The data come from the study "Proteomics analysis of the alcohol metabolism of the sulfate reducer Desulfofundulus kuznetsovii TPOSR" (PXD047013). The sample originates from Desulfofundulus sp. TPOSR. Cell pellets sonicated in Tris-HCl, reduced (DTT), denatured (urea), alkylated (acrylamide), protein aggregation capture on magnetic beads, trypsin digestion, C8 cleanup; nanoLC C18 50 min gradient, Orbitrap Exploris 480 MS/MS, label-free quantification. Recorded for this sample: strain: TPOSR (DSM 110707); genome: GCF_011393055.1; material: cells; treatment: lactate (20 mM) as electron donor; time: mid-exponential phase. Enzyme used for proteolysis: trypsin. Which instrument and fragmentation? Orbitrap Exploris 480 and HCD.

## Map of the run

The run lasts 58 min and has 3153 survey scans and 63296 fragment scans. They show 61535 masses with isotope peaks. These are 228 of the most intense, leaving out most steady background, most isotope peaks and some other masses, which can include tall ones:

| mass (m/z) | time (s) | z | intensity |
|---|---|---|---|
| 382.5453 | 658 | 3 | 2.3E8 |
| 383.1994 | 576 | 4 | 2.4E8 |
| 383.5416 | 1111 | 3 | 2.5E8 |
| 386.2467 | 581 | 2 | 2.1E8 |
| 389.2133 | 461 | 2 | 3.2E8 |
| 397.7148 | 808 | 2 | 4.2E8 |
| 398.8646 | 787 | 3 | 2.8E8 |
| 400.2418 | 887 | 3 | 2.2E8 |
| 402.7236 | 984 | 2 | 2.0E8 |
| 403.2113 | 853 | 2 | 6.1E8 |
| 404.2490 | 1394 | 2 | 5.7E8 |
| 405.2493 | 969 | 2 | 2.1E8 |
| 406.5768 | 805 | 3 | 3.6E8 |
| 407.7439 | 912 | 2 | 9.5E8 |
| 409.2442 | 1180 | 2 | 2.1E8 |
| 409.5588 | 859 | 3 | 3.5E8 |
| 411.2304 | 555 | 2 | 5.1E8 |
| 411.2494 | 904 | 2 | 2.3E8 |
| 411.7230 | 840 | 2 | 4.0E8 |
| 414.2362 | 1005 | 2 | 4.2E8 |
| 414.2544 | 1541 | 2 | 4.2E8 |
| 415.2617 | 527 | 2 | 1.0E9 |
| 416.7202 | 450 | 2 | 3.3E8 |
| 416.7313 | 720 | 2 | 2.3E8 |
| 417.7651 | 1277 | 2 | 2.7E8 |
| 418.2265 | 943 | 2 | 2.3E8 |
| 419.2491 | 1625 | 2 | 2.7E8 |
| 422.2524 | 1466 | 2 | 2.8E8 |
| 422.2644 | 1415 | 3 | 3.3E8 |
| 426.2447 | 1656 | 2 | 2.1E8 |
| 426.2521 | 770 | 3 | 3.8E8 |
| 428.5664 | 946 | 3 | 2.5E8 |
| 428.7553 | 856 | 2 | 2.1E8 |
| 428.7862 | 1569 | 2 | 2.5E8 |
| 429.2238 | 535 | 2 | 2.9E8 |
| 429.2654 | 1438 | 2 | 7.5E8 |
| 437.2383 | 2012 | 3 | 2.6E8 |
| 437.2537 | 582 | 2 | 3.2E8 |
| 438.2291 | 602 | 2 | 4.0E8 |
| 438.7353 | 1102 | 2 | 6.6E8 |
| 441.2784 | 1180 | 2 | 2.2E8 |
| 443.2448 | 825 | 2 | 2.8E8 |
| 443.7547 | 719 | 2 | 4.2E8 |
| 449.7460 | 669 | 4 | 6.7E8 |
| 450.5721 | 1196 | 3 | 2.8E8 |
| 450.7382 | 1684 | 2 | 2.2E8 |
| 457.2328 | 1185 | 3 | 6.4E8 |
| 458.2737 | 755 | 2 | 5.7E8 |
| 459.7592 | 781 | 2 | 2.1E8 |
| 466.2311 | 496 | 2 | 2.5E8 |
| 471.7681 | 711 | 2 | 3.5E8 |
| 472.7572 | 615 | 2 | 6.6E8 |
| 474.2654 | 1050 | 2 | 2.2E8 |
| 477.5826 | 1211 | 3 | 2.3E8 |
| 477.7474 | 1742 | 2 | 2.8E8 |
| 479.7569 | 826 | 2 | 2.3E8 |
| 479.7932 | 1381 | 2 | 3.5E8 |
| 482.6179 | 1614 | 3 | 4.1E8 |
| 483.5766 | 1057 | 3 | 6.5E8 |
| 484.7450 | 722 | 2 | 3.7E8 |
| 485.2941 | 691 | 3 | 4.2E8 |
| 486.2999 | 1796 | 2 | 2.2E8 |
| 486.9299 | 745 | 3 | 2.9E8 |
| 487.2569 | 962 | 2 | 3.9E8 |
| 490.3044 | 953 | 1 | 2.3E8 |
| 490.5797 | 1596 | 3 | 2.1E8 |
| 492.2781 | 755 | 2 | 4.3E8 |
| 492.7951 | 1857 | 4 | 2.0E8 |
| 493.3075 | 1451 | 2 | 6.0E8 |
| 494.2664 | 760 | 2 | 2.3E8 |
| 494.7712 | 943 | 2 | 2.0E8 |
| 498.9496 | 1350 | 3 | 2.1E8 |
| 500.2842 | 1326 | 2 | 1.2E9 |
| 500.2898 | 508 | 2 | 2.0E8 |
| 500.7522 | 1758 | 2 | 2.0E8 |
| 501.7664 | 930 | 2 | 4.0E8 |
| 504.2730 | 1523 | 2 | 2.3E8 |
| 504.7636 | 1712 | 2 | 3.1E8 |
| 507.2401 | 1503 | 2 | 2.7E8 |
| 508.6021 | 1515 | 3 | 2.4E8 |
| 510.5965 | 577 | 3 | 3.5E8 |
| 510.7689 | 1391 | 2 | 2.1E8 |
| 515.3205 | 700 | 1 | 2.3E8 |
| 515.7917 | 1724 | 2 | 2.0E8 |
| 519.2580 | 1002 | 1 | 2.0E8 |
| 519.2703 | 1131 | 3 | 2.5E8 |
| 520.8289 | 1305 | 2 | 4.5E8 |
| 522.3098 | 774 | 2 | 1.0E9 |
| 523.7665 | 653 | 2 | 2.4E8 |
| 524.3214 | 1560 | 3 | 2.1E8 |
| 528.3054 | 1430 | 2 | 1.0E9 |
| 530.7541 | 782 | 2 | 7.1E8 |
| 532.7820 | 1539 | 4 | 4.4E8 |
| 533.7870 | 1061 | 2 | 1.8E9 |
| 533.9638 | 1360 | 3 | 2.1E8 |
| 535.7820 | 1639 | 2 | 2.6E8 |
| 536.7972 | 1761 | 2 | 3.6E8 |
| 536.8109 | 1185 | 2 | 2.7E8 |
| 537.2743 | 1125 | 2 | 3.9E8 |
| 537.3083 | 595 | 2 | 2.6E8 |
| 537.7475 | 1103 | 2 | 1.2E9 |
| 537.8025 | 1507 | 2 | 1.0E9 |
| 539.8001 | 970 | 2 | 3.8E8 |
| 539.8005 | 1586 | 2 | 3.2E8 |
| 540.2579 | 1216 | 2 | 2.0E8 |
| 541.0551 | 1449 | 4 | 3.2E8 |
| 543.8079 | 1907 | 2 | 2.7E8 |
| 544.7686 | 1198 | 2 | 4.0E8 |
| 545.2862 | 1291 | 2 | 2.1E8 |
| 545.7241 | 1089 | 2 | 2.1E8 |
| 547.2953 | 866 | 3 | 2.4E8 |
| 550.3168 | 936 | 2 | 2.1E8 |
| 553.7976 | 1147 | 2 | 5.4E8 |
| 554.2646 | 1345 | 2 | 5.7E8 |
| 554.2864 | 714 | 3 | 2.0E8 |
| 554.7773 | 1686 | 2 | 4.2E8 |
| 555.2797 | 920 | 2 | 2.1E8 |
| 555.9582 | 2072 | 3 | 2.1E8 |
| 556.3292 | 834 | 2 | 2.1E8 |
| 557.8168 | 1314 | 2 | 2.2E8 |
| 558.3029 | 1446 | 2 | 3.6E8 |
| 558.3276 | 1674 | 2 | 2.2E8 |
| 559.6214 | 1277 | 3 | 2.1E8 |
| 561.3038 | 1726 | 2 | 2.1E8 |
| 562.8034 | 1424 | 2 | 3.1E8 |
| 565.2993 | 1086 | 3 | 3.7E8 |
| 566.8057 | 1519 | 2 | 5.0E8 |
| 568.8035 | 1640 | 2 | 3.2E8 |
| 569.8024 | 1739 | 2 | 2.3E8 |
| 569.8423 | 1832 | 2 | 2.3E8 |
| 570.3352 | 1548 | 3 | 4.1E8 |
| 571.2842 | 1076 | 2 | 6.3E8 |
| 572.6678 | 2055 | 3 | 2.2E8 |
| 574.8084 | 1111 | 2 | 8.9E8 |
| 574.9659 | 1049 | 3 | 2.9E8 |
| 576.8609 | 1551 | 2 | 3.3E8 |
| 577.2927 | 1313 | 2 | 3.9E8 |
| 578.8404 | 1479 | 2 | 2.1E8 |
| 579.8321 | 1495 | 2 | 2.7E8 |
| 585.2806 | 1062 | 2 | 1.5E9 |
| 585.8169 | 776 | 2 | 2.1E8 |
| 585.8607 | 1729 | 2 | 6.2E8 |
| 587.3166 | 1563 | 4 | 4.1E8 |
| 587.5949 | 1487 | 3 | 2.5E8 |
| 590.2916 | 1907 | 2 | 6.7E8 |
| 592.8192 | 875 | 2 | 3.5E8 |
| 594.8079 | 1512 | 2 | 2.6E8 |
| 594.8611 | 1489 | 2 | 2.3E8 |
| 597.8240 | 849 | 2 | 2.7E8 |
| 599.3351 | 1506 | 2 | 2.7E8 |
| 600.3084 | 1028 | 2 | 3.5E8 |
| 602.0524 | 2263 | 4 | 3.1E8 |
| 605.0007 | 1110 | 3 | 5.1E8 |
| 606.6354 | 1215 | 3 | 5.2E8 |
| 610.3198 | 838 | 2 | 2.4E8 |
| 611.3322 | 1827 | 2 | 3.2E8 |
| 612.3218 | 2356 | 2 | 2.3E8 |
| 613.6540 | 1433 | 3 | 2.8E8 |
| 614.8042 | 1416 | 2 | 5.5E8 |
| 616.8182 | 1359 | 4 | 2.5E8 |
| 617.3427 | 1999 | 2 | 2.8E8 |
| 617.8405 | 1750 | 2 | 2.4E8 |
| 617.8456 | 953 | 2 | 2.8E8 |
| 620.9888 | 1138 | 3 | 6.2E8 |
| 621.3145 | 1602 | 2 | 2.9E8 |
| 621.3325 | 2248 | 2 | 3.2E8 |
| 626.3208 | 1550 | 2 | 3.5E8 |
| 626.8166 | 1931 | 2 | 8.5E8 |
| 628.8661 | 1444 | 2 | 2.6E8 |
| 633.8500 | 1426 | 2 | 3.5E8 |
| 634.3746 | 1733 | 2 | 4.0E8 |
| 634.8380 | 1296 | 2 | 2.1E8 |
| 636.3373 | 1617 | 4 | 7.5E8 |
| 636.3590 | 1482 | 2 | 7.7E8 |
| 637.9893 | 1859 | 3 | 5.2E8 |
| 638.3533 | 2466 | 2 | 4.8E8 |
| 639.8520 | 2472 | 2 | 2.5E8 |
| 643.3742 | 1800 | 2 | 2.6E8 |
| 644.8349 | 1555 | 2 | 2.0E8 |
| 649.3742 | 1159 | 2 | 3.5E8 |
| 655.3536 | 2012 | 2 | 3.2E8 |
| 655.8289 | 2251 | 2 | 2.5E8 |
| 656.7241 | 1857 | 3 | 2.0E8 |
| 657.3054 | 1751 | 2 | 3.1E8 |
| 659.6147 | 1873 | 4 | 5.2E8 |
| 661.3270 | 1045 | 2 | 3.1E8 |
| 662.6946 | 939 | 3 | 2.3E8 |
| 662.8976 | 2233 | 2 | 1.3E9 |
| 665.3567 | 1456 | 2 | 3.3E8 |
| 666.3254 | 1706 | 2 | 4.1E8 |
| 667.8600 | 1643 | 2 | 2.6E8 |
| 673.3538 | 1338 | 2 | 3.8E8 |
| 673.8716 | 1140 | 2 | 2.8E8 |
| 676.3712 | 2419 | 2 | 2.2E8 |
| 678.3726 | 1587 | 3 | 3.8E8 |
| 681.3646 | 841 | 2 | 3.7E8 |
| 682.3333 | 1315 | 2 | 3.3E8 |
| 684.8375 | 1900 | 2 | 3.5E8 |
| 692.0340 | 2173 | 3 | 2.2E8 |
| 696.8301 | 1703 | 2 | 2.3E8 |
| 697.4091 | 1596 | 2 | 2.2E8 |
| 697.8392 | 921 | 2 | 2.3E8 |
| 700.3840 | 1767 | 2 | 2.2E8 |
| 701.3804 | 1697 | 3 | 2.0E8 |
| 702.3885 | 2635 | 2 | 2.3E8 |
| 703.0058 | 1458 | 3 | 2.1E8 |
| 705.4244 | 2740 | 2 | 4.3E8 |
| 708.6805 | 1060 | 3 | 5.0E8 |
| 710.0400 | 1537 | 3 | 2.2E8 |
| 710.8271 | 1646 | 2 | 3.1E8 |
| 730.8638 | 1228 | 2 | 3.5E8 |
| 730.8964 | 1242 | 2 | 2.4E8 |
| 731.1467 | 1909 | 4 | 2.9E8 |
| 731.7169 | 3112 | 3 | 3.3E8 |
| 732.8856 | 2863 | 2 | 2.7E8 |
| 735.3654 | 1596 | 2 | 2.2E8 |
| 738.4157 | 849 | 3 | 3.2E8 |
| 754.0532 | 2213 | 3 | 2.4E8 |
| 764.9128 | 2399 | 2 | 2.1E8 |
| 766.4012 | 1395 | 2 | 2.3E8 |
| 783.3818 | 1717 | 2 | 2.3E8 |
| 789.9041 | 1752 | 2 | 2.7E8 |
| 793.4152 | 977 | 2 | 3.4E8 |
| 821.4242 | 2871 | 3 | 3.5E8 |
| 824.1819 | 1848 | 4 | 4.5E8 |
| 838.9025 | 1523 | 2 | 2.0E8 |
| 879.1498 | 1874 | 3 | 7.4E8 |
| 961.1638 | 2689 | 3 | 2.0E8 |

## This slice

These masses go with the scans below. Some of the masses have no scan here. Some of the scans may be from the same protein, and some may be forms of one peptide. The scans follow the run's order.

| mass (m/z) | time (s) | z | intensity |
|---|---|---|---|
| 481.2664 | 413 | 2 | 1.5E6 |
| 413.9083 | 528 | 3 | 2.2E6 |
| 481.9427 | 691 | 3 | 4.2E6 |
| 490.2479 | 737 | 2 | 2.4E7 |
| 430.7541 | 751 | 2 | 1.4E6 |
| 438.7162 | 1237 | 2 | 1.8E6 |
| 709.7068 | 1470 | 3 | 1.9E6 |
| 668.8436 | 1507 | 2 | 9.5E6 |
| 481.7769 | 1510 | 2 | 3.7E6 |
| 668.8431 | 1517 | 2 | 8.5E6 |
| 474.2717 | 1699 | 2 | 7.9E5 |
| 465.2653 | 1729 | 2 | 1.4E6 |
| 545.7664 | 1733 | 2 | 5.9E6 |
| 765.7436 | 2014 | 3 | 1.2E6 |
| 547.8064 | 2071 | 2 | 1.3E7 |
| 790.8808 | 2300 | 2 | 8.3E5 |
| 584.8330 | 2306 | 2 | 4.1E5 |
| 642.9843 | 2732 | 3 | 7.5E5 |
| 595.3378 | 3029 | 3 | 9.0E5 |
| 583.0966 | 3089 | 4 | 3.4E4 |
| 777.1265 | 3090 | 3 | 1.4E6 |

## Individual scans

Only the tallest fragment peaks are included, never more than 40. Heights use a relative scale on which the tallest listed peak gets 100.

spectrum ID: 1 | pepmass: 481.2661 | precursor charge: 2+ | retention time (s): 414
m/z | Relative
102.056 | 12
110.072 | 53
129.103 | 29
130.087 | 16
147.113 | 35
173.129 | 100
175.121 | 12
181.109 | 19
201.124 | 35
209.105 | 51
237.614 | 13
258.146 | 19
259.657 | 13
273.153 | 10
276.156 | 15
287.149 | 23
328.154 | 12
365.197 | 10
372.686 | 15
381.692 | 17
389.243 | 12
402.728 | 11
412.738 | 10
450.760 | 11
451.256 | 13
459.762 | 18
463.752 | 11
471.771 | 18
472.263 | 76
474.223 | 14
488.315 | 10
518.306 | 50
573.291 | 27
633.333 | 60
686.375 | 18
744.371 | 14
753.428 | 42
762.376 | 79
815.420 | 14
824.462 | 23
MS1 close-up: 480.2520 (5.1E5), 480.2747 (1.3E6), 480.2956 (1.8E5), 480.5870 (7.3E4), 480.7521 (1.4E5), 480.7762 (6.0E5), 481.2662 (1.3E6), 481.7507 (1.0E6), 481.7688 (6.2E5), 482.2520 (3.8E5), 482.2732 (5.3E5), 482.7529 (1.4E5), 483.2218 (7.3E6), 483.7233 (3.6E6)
Explained peaks:
- 147.113: y1
- 276.156: y2
- 389.243: y3
- 488.315: y4
- 753.428: y6
- 824.462: y7
- 412.738: y7 2+
- 209.105: b2
- 474.223: b4
- 237.614: b4 2+
- 573.291: b5
- 287.149: b5 2+
- 686.375: b6
- 815.420: b7
- 129.103: y1-H2O
- 130.087: y1-NH3
- 258.146: y2-H2O
- 328.154: b3-H2O
- 181.109: a2
- 472.263: p-H2O 2+
- 365.197: internal HQV
- 102.056: immonium E
- 110.072: immonium H
Rank 1: HAHQVLEK
Estimated confidence: 0.99

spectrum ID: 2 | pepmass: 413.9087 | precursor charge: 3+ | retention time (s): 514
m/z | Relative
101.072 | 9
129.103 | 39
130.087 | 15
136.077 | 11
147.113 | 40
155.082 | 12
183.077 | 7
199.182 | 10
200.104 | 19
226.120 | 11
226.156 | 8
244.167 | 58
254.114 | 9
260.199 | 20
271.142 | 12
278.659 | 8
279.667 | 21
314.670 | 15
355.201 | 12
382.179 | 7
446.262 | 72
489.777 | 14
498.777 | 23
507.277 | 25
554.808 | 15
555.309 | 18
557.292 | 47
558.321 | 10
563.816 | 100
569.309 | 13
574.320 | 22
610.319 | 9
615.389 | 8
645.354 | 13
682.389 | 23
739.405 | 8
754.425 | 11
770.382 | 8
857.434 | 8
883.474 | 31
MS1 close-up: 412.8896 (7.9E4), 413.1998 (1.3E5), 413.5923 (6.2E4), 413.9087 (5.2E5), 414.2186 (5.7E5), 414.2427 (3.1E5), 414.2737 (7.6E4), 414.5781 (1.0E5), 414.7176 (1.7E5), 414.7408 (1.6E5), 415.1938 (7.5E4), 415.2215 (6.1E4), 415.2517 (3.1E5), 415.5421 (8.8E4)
Explained peaks:
- 147.113: y1
- 244.167: y2
- 558.321: y5
- 279.667: y5 2+
- 857.434: y8
- 507.277: y9 2+
- 563.816: y10 2+
- 682.389: b6
- 739.405: b7
- 498.777: b9 2+
- 129.103: y1-H2O
- 130.087: y1-NH3
- 226.156: y2-H2O
- 355.201: y3-H2O
- 554.808: y10-H2O 2+
- 555.309: y10-NH3 2+
- 489.777: b9-H2O 2+
- 199.182: a2
Rank 1: ILRPSDGKEPK
Estimated confidence: 0.99

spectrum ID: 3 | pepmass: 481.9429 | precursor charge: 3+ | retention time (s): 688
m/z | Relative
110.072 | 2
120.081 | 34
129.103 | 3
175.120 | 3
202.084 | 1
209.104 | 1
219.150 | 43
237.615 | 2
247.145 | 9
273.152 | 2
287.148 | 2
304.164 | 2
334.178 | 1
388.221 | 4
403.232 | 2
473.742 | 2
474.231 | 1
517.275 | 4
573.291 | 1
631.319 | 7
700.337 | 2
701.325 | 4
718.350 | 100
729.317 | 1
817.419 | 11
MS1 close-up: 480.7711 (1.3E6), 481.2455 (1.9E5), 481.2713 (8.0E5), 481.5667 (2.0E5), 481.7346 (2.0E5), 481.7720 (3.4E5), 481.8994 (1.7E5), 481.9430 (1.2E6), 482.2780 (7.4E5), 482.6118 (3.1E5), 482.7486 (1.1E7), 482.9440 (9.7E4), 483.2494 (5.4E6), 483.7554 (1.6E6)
Compared with scan 1, the neutral mass is about 482.29 Da heavier. The peaks in common include scan 1's b2, b4 2+, b5 and b5 2+.
Explained peaks:
- 388.221: y4
- 209.104: b2
- 237.615: b4 2+
- 573.291: b5
- 287.148: b5 2+
- 129.103: y1-H2O
- 110.072: immonium H
Rank 1: HAHQVLEKIPGSK
Estimated confidence: 0.90
Looks chimeric with: FVSNNVER, 2+, precursor 482.75. Ions: y1 175.120, b2 247.145, y2 304.164, b3 334.178, y3 403.232, y4 517.275, y5 631.319, y6 718.350, y7 817.419

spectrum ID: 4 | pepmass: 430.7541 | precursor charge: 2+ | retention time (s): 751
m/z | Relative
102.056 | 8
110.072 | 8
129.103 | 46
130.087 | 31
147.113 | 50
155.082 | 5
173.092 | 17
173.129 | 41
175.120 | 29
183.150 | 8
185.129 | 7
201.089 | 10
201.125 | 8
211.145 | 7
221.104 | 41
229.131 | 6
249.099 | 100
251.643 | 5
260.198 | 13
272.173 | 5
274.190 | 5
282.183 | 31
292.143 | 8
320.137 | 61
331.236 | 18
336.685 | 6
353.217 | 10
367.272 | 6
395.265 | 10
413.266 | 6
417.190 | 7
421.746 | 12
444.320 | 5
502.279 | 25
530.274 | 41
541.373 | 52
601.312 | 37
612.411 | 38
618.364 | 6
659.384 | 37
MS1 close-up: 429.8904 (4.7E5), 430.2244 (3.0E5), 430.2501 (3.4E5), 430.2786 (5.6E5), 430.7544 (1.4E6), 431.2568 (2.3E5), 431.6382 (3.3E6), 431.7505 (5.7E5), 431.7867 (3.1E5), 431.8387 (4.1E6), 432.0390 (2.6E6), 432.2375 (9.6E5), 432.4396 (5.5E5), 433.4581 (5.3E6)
Explained peaks:
- 147.113: y1
- 260.198: y2
- 331.236: y3
- 444.320: y4
- 541.373: y5
- 612.411: y6
- 249.099: b2
- 320.137: b3
- 417.190: b4
- 530.274: b5
- 601.312: b6
- 129.103: y1-H2O
- 130.087: y1-NH3
- 221.104: a2
- 292.143: a3
- 502.279: a5
- 421.746: p-H2O 2+
- 183.150: internal PI-CO
- 185.129: internal IA
- 211.145: internal PI
- 282.183: internal API
- 353.217: internal APIA
- 395.265: internal PIAI
- 102.056: immonium E
- 110.072: immonium H
Rank 1: (pyro)-EHAPIAIK
Estimated confidence: 0.75

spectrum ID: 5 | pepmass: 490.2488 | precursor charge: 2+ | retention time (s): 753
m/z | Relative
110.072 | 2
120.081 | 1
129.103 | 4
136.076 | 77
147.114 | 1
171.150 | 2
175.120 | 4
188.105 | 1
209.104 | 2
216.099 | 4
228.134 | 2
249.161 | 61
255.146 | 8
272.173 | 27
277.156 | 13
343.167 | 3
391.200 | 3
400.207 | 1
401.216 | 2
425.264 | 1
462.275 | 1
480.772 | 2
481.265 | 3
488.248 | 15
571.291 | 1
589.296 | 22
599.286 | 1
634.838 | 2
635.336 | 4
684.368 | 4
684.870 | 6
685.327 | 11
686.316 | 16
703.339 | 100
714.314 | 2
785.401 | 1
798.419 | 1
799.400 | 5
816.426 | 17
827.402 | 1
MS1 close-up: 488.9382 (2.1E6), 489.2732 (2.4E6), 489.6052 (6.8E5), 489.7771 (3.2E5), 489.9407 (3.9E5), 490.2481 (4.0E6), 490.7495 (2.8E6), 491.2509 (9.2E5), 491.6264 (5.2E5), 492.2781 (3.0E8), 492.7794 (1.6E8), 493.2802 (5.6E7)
Explained peaks: nothing assigned
Rank 1: unassigned

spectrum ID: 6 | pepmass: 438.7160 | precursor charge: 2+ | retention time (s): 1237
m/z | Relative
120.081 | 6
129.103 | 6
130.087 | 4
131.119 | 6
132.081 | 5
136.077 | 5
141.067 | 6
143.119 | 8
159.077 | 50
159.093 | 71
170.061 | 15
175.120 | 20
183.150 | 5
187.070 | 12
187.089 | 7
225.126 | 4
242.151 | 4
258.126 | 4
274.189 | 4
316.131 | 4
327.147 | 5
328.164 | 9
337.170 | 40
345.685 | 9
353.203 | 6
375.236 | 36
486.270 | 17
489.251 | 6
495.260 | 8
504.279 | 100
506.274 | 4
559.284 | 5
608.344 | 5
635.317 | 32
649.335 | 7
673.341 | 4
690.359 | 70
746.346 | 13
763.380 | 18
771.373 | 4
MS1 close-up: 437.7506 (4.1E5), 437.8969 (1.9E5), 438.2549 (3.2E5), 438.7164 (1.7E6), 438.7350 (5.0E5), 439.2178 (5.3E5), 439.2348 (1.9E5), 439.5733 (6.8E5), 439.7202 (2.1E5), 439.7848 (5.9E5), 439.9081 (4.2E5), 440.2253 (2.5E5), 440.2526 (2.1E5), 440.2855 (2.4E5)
Explained peaks:
- 175.120: y1
- 274.189: y2
- 375.236: y3
- 504.279: y4
- 690.359: y5
- 345.685: y5 2+
- 187.070: b2
- 486.270: y4-H2O
- 337.170: y5-NH3 2+
- 159.077: a2
- 258.126: internal AW
- 316.131: internal WE
- 159.093: immonium W
Rank 1: DAWETVR
Estimated confidence: 0.99

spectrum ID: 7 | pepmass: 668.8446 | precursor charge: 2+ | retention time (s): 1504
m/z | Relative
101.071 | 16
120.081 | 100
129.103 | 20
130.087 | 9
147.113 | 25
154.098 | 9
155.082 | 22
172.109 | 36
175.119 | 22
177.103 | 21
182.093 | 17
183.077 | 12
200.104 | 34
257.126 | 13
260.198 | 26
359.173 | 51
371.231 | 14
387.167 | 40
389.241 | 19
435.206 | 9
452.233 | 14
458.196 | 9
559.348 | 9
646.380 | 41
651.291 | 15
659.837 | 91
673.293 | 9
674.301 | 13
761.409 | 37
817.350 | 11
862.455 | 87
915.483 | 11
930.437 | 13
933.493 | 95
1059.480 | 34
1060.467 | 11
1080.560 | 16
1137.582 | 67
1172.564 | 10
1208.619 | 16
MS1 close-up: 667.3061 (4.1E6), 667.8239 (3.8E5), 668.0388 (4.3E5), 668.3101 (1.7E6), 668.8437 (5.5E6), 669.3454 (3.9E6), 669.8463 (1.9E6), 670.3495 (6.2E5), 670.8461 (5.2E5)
Explained peaks:
- 147.113: y1
- 260.198: y2
- 389.241: y3
- 559.348: y5
- 646.380: y6
- 761.409: y7
- 862.455: y8
- 933.493: y9
- 1080.560: y10
- 1137.582: y11
- 1208.619: y12
- 200.104: b2
- 257.126: b3
- 129.103: y1-H2O
- 130.087: y1-NH3
- 371.231: y3-H2O
- 915.483: y9-H2O
- 182.093: b2-H2O
- 183.077: b2-NH3
- 387.167: b4-NH3
- 673.293: b7-H2O
- 817.350: b9-H2O
- 930.437: b10-H2O
- 1059.480: b11-H2O
- 1060.467: b11-NH3
- 1172.564: b12-H2O
- 101.071: a1
- 172.109: a2
- 659.837: p-H2O 2+
- 120.081: immonium F
Rank 1: QAGFATDSGIEIK
Estimated confidence: 0.75

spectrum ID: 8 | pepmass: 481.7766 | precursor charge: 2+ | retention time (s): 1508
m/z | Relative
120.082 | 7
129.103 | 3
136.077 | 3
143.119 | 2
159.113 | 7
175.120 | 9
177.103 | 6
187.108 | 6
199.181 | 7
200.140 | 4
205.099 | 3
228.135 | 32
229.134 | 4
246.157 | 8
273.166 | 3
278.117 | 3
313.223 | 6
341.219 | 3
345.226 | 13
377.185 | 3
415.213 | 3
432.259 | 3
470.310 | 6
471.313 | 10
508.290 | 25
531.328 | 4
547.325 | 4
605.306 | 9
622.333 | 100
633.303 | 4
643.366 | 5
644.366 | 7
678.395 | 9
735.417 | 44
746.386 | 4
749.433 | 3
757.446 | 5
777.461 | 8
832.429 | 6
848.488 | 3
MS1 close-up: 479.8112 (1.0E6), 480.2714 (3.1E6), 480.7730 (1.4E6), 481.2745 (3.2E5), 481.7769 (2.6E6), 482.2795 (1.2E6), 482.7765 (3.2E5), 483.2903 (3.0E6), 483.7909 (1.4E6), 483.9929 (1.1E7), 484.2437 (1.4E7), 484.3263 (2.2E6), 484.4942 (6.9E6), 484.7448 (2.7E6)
Explained peaks:
- 175.120: y1
- 246.157: y2
- 345.226: y3
- 508.290: y4
- 622.333: y5
- 735.417: y6
- 228.135: b3
- 341.219: b4
- 605.306: y5-NH3
- 200.140: a3
- 313.223: a4
- 278.117: internal NY
- 377.185: internal NYV
- 136.077: immonium Y
Rank 1: GGLINYVAR
Estimated confidence: 0.99

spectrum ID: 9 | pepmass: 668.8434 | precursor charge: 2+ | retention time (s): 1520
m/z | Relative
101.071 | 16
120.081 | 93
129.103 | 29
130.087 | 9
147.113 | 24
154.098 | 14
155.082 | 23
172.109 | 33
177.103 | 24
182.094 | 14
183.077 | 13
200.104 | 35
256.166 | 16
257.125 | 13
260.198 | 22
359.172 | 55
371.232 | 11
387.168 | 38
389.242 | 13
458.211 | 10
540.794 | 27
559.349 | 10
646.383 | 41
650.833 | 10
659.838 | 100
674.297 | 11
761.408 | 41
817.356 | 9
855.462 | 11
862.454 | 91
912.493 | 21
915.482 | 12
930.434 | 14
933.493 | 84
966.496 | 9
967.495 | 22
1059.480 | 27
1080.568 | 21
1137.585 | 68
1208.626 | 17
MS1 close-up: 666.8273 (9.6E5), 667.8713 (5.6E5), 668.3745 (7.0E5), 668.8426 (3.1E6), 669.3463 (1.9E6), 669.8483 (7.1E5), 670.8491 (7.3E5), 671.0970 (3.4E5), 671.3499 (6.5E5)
Explained peaks:
- 147.113: y1
- 260.198: y2
- 389.242: y3
- 559.349: y5
- 646.383: y6
- 761.408: y7
- 862.454: y8
- 933.493: y9
- 1080.568: y10
- 1137.585: y11
- 1208.626: y12
- 200.104: b2
- 257.125: b3
- 129.103: y1-H2O
- 130.087: y1-NH3
- 371.232: y3-H2O
- 915.482: y9-H2O
- 182.094: b2-H2O
- 183.077: b2-NH3
- 387.168: b4-NH3
- 458.211: b5-NH3
- 817.356: b9-H2O
- 930.434: b10-H2O
- 1059.480: b11-H2O
- 101.071: a1
- 172.109: a2
- 659.838: p-H2O 2+
- 120.081: immonium F
Rank 1: QAGFATDSGIEIK
Estimated confidence: 0.75

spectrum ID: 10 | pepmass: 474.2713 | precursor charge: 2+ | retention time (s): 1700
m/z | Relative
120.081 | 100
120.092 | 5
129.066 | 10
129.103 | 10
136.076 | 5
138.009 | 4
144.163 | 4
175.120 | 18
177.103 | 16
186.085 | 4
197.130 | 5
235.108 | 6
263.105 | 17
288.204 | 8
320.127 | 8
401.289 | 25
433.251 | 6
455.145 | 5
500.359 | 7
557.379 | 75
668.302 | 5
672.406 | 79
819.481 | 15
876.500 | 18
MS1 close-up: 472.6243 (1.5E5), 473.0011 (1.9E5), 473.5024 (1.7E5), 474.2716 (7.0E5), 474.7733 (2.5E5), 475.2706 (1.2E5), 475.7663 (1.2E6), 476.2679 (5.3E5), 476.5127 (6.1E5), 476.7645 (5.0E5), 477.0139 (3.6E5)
Explained peaks:
- 175.120: y1
- 288.204: y2
- 401.289: y3
- 500.359: y4
- 557.379: y5
- 672.406: y6
- 819.481: y7
- 876.500: y8
- 129.066: b2
- 235.108: internal FD-CO
- 263.105: internal FD
- 320.127: internal GFD
- 120.081: immonium F
Rank 1: AGFDGVIIR
Estimated confidence: 0.99

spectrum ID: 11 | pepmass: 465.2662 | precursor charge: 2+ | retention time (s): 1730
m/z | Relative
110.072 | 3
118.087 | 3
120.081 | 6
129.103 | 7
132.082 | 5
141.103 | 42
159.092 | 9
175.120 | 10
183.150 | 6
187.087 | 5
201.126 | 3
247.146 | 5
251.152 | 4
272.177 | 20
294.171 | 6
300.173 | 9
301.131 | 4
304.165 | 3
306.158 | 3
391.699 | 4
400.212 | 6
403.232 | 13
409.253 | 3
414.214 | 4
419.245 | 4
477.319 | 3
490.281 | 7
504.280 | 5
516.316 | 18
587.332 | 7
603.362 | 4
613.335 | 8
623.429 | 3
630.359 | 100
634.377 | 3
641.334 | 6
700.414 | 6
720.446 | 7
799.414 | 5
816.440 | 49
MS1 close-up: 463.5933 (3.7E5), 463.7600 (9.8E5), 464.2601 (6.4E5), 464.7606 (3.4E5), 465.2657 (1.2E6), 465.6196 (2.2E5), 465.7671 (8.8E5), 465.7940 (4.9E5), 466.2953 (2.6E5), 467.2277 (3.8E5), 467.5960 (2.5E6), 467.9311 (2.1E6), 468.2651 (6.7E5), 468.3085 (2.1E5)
Explained peaks:
- 175.120: y1
- 304.165: y2
- 403.232: y3
- 516.316: y4
- 630.359: y5
- 816.440: y6
- 300.173: b2
- 414.214: b3
- 613.335: y5-NH3
- 799.414: y6-NH3
- 400.212: y6-NH3 2+
- 272.177: a2
- 301.131: internal WN
- 159.092: immonium W
Rank 1: IWNLVER
Estimated confidence: 0.99

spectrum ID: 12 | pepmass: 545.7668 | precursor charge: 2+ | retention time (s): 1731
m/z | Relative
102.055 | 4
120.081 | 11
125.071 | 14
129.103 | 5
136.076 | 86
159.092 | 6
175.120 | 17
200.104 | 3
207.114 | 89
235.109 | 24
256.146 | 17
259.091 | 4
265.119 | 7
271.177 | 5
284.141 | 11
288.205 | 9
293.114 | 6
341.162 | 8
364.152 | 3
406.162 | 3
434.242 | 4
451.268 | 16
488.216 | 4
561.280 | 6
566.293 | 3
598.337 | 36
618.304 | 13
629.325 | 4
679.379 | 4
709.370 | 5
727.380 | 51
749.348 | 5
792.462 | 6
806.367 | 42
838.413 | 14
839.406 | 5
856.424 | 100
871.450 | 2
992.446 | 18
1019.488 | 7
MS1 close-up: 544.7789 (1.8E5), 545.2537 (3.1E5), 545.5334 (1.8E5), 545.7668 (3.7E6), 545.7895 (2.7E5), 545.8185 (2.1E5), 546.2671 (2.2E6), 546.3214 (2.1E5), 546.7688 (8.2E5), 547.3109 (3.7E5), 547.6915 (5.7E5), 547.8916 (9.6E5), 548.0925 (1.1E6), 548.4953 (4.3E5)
Explained peaks:
- 175.120: y1
- 288.205: y2
- 451.268: y3
- 598.337: y4
- 727.380: y5
- 856.424: y6
- 1019.488: y7
- 235.109: b2
- 364.152: b3
- 271.177: y2-NH3
- 434.242: y3-NH3
- 709.370: y5-H2O
- 838.413: y6-H2O
- 207.114: a2
- 259.091: internal EE
- 265.119: internal YE-CO
- 293.114: internal YE
- 406.162: internal EEF
- 102.055: immonium E
- 120.081: immonium F
- 136.076: immonium Y
Rank 1: AYEEFYLR
Estimated confidence: 0.99

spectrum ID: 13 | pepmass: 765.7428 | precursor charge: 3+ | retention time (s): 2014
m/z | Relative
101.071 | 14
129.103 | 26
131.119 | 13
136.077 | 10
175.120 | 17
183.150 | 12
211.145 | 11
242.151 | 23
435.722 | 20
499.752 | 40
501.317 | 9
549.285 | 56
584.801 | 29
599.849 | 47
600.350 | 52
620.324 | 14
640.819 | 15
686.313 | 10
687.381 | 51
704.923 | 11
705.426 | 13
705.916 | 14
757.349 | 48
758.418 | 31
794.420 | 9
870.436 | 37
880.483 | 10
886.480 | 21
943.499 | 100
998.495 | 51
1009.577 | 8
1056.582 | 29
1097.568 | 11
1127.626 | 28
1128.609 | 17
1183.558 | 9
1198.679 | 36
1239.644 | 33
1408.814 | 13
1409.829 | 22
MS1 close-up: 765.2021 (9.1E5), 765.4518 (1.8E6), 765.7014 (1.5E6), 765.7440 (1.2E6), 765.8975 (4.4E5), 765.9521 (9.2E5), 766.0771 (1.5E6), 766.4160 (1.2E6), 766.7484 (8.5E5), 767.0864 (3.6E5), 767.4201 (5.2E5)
Explained peaks:
- 175.120: y1
- 501.317: y4
- 687.381: y6
- 758.418: y7
- 886.480: y8
- 943.499: y9
- 1056.582: y10
- 1127.626: y11
- 686.313: b6
- 757.349: b7
- 870.436: b8
- 435.722: b8 2+
- 998.495: b9
- 499.752: b9 2+
- 1097.568: b10
- 549.285: b10 2+
- 584.801: b11 2+
- 1239.644: b12
- 620.324: b12 2+
- 242.151: internal IQ
- 101.071: immonium Q
Rank 1: RELGDDAIQVAAIGQAGENLVR
Estimated confidence: 0.99

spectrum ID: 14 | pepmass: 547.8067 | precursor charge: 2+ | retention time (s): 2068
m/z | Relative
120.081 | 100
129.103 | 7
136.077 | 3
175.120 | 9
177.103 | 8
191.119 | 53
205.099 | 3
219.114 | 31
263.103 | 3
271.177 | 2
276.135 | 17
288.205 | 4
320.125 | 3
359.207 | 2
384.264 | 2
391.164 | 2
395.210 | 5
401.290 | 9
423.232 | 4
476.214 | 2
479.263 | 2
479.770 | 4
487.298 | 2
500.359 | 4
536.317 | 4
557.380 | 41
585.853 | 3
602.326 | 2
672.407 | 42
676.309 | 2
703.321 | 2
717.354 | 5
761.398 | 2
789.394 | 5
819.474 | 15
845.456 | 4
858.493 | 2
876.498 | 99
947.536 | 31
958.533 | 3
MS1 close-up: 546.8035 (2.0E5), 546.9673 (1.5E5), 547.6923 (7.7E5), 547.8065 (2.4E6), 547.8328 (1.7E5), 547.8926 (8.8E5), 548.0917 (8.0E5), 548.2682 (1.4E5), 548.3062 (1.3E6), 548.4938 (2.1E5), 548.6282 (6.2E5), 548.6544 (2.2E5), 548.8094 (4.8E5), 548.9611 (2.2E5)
Against scan 10, this peptide measures about 147.07 Da heavier. The peaks in common include that scan's y1, y2, y3, y4, y5, y6, y7 and y8. Shifted by that mass: scan 10's b2 to 276.135 (b3 here).
Explained peaks:
- 175.120: y1
- 288.205: y2
- 401.290: y3
- 500.359: y4
- 557.380: y5
- 672.407: y6
- 819.474: y7
- 876.498: y8
- 947.536: y9
- 219.114: b2
- 276.135: b3
- 271.177: y2-NH3
- 384.264: y3-NH3
- 858.493: y8-H2O
- 676.309: b7-H2O
- 789.394: b8-H2O
- 191.119: a2
- 177.103: internal GF-CO
- 205.099: internal GF
- 263.103: internal FD
- 320.125: internal GFD
- 391.164: internal AGFD
- 120.081: immonium F
Rank 1: FAGFDGVIIR
Estimated confidence: 0.99
Looks chimeric with: RPDGSYIKFDENAAVIIKDDKSPR, 5+, precursor 547.69. Ions: y3 359.207, y4 487.298, y5 602.326, y6 717.354, y7 845.456, y8 958.533

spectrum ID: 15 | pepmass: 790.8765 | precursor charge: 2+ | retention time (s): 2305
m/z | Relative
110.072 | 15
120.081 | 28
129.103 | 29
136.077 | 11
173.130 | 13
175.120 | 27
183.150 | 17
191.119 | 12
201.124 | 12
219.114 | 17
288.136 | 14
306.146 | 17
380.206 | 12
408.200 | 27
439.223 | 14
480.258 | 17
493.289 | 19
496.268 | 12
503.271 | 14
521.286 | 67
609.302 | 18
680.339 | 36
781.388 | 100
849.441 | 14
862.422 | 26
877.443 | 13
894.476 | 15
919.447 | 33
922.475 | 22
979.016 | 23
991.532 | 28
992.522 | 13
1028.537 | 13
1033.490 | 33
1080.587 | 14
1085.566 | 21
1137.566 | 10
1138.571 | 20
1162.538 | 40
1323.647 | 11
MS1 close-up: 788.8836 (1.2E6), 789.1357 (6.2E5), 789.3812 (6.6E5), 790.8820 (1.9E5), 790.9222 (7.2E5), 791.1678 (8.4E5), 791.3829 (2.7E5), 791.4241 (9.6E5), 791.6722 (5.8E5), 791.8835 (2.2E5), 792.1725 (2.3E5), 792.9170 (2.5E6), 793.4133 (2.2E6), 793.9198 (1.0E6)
Explained peaks:
- 175.120: y1
- 503.271: y4
- 862.422: y7
- 919.447: y8
- 1033.490: y9
- 1162.538: y10
- 219.114: b2
- 306.146: b3
- 288.136: b3-H2O
- 191.119: a2
- 120.081: immonium F
Rank 1: FASIENGPFDAWAR
Estimated confidence: 0.90
Looks chimeric with: AAQHIPMQVNPATSHLFIVNPLTAESFAR, 4+, precursor 790.92. Ions: b4 408.200, y4 480.258, b5 521.286, y5 609.302, y6 680.339, y7 781.388, b8 877.443, y8 894.476, y9 991.532

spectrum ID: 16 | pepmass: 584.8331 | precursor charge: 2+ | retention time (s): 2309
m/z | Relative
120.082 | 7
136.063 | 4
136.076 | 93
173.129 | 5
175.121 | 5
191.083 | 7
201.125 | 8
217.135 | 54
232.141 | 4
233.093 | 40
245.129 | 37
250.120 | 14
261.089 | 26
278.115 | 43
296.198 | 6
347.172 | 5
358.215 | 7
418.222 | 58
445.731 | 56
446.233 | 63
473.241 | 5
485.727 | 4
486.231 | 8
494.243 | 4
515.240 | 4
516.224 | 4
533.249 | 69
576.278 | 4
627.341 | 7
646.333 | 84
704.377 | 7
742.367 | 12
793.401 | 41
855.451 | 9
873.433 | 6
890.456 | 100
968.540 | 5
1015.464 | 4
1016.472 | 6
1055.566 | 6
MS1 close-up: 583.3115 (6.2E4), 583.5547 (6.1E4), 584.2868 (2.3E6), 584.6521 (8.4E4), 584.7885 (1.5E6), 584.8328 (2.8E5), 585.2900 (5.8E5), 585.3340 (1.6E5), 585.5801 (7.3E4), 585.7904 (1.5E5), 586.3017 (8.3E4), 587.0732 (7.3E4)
Explained peaks:
- 175.121: y1
- 627.341: y5
- 742.367: y6
- 855.451: y7
- 968.540: y8
- 1055.566: y9
- 201.125: b2
- 296.198: b3-H2O
- 173.129: a2
Rank 1: ISLLDMIAHR
Estimated confidence: 0.85

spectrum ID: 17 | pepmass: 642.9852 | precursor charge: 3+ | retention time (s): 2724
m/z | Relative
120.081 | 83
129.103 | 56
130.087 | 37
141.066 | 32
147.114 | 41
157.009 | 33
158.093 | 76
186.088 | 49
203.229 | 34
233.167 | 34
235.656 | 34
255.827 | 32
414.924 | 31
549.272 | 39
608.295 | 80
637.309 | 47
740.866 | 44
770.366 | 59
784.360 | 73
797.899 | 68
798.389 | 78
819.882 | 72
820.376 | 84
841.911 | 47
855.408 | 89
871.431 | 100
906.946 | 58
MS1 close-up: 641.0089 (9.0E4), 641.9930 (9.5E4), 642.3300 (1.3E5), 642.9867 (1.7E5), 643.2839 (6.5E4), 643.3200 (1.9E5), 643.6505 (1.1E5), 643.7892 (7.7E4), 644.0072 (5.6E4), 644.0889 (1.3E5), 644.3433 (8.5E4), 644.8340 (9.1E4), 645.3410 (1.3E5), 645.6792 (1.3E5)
Explained peaks:
- 147.114: y1
- 740.866: y14 2+
- 797.899: y15 2+
- 871.431: y16 2+
- 906.946: y17 2+
- 186.088: b2
- 129.103: y1-H2O
- 130.087: y1-NH3
- 158.093: a2
- 637.309: p-NH3 3+
- 120.081: immonium F
Rank 1: NAFNIGLPIFESPEAAAK with a calcium ion in place of two protons (+37.947 Da); the site is not settled
Estimated confidence: 0.40

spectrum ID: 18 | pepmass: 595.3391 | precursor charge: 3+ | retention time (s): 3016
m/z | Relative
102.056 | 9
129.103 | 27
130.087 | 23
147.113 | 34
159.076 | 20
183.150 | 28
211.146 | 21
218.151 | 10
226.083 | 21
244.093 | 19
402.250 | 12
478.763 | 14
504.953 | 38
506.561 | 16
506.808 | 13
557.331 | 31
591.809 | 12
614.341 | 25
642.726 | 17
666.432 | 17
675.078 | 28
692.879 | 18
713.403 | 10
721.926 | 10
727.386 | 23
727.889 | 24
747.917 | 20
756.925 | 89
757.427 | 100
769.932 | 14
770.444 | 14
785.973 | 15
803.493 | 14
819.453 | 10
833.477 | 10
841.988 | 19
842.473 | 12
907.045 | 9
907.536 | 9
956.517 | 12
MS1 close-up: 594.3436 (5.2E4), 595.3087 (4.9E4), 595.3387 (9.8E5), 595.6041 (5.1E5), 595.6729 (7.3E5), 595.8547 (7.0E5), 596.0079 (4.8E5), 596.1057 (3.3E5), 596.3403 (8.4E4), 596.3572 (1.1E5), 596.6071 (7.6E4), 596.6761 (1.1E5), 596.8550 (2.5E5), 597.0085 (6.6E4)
Explained peaks:
- 147.113: y1
- 218.151: y2
- 557.331: y5
- 756.925: y14 2+
- 504.953: y14 3+
- 841.988: y16 2+
- 159.076: b2
- 129.103: y1-H2O
- 130.087: y1-NH3
- 747.917: y14-H2O 2+
- 833.477: y16-NH3 2+
- 102.056: immonium E
- 757.427: y14 2+ M+1
Rank 1: TGLPLLAVLPVDPELAK, carrying a potassium ion in place of a proton (+37.956 Da) at an undetermined site
Estimated confidence: 0.40

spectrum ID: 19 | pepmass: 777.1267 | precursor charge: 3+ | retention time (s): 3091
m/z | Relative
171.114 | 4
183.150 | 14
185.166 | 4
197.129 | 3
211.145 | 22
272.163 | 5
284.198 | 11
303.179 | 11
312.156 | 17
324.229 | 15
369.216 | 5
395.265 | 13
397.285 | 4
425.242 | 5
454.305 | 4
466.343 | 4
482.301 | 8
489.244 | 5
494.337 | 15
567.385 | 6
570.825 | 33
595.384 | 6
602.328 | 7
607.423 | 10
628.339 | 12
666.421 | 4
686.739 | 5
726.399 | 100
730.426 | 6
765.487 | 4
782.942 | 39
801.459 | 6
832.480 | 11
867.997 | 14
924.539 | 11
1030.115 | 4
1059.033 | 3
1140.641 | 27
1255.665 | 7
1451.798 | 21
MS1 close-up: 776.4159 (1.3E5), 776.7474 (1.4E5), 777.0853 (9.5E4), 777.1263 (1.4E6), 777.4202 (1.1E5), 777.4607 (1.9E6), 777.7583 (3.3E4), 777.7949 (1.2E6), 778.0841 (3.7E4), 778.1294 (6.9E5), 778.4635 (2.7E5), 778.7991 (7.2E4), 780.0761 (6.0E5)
Explained peaks:
- 303.179: y3
- 489.244: y5
- 602.328: y6
- 730.426: y7
- 801.459: y8
- 1140.641: y11
- 570.825: y11 2+
- 1255.665: y12
- 628.339: y12 2+
- 1451.798: y14
- 726.399: y14 2+
- 782.942: y15 2+
- 832.480: y16 2+
- 867.997: y17 2+
- 924.539: y18 2+
- 686.739: y20 3+
- 272.163: b3
- 369.216: b4
- 482.301: b5
- 595.384: b6
- 666.421: b7
- 765.487: b8
- 454.305: a5
- 171.114: internal GL
- 183.150: internal LP-CO
- 197.129: internal PV
- 211.145: internal LP
- 284.198: internal LAV
- 312.156: internal PVD
- 324.229: internal LPL
- 395.265: internal PLLA
- 397.285: internal LLAV
- 425.242: internal LPVD
- 494.337: internal PLLAV
- 607.423: internal PLLAVL
Rank 1: TGLPLLAVLPVDPELAKLADAGR
Estimated confidence: 0.99

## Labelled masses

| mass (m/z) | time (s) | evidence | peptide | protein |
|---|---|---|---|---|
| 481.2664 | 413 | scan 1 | HAHQVLEK | Heterodisulfide reductase subunit A (A0A1M6DHM5) |
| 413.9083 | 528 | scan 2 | ILRPSDGKEPK | Heterodisulfide reductase subunit A (A0A1M6DHM5) |
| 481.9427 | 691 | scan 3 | HAHQVLEKIPGSK | Heterodisulfide reductase subunit A (A0A1M6DHM5) |
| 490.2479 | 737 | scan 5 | unassigned | - |
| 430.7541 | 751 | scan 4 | (pyro)-EHAPIAIK (uncertain) | a variant or close relative of leuD, if the peptide is right |
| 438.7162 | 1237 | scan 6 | DAWETVR | Aldehyde:ferredoxin oxidoreductase (A0A1M6EA87) |
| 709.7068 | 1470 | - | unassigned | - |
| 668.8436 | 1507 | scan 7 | QAGFATDSGIEIK (uncertain) | - |
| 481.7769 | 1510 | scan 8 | GGLINYVAR | leuD |
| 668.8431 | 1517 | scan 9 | QAGFATDSGIEIK (uncertain) | - |
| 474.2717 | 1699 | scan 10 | AGFDGVIIR | Aldehyde:ferredoxin oxidoreductase (A0A1M6EA87) |
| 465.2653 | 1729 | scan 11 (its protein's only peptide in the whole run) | IWNLVER | dprA (rests on one peptide) |
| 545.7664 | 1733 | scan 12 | AYEEFYLR | Heterodisulfide reductase subunit A (A0A1M6DHM5) |
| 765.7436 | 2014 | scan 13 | RELGDDAIQVAAIGQAGENLVR | Aldehyde:ferredoxin oxidoreductase (A0A1M6EA87) |
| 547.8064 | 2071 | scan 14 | FAGFDGVIIR | Aldehyde:ferredoxin oxidoreductase (A0A1M6EA87) |
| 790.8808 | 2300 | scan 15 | FASIENGPFDAWAR | Aldehyde:ferredoxin oxidoreductase (A0A1M6EA87) |
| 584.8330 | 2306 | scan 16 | ISLLDMIAHR | Aldehyde:ferredoxin oxidoreductase (A0A1M6EA87) |
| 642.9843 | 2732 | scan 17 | NAFNIGLPIFESPEAAAK with a calcium ion in place of two protons (+37.947 Da); the site is not settled (only a guess) | leuD, if the peptide is right |
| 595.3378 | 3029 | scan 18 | TGLPLLAVLPVDPELAK with a potassium ion in place of a proton (+37.956 Da); the site is not settled (only a guess) | Iron-sulfur cluster carrier protein (A0A1M6MHC4), if the peptide is right |
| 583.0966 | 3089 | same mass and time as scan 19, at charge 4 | TGLPLLAVLPVDPELAKLADAGR | Iron-sulfur cluster carrier protein (A0A1M6MHC4) |
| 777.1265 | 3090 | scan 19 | TGLPLLAVLPVDPELAKLADAGR | Iron-sulfur cluster carrier protein (A0A1M6MHC4) |

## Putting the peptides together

- Scans 1, 2, 3 and 12: 4 peptides of Heterodisulfide reductase subunit A (SAMN02745219_00919, A0A1M6DHM5, Desulfofundulus thermosubterraneus). These scans cover residues 173-183, 214-226 and 240-247 of its 460 residues.
- Scans 6, 10, 13, 14, 15 and 16: 6 peptides of Aldehyde:ferredoxin oxidoreductase (SAMN02745219_01158, A0A1M6EA87, Desulfofundulus thermosubterraneus). These scans cover residues 104-113, 141-147, 151-186 and 384-393 of its 650 residues.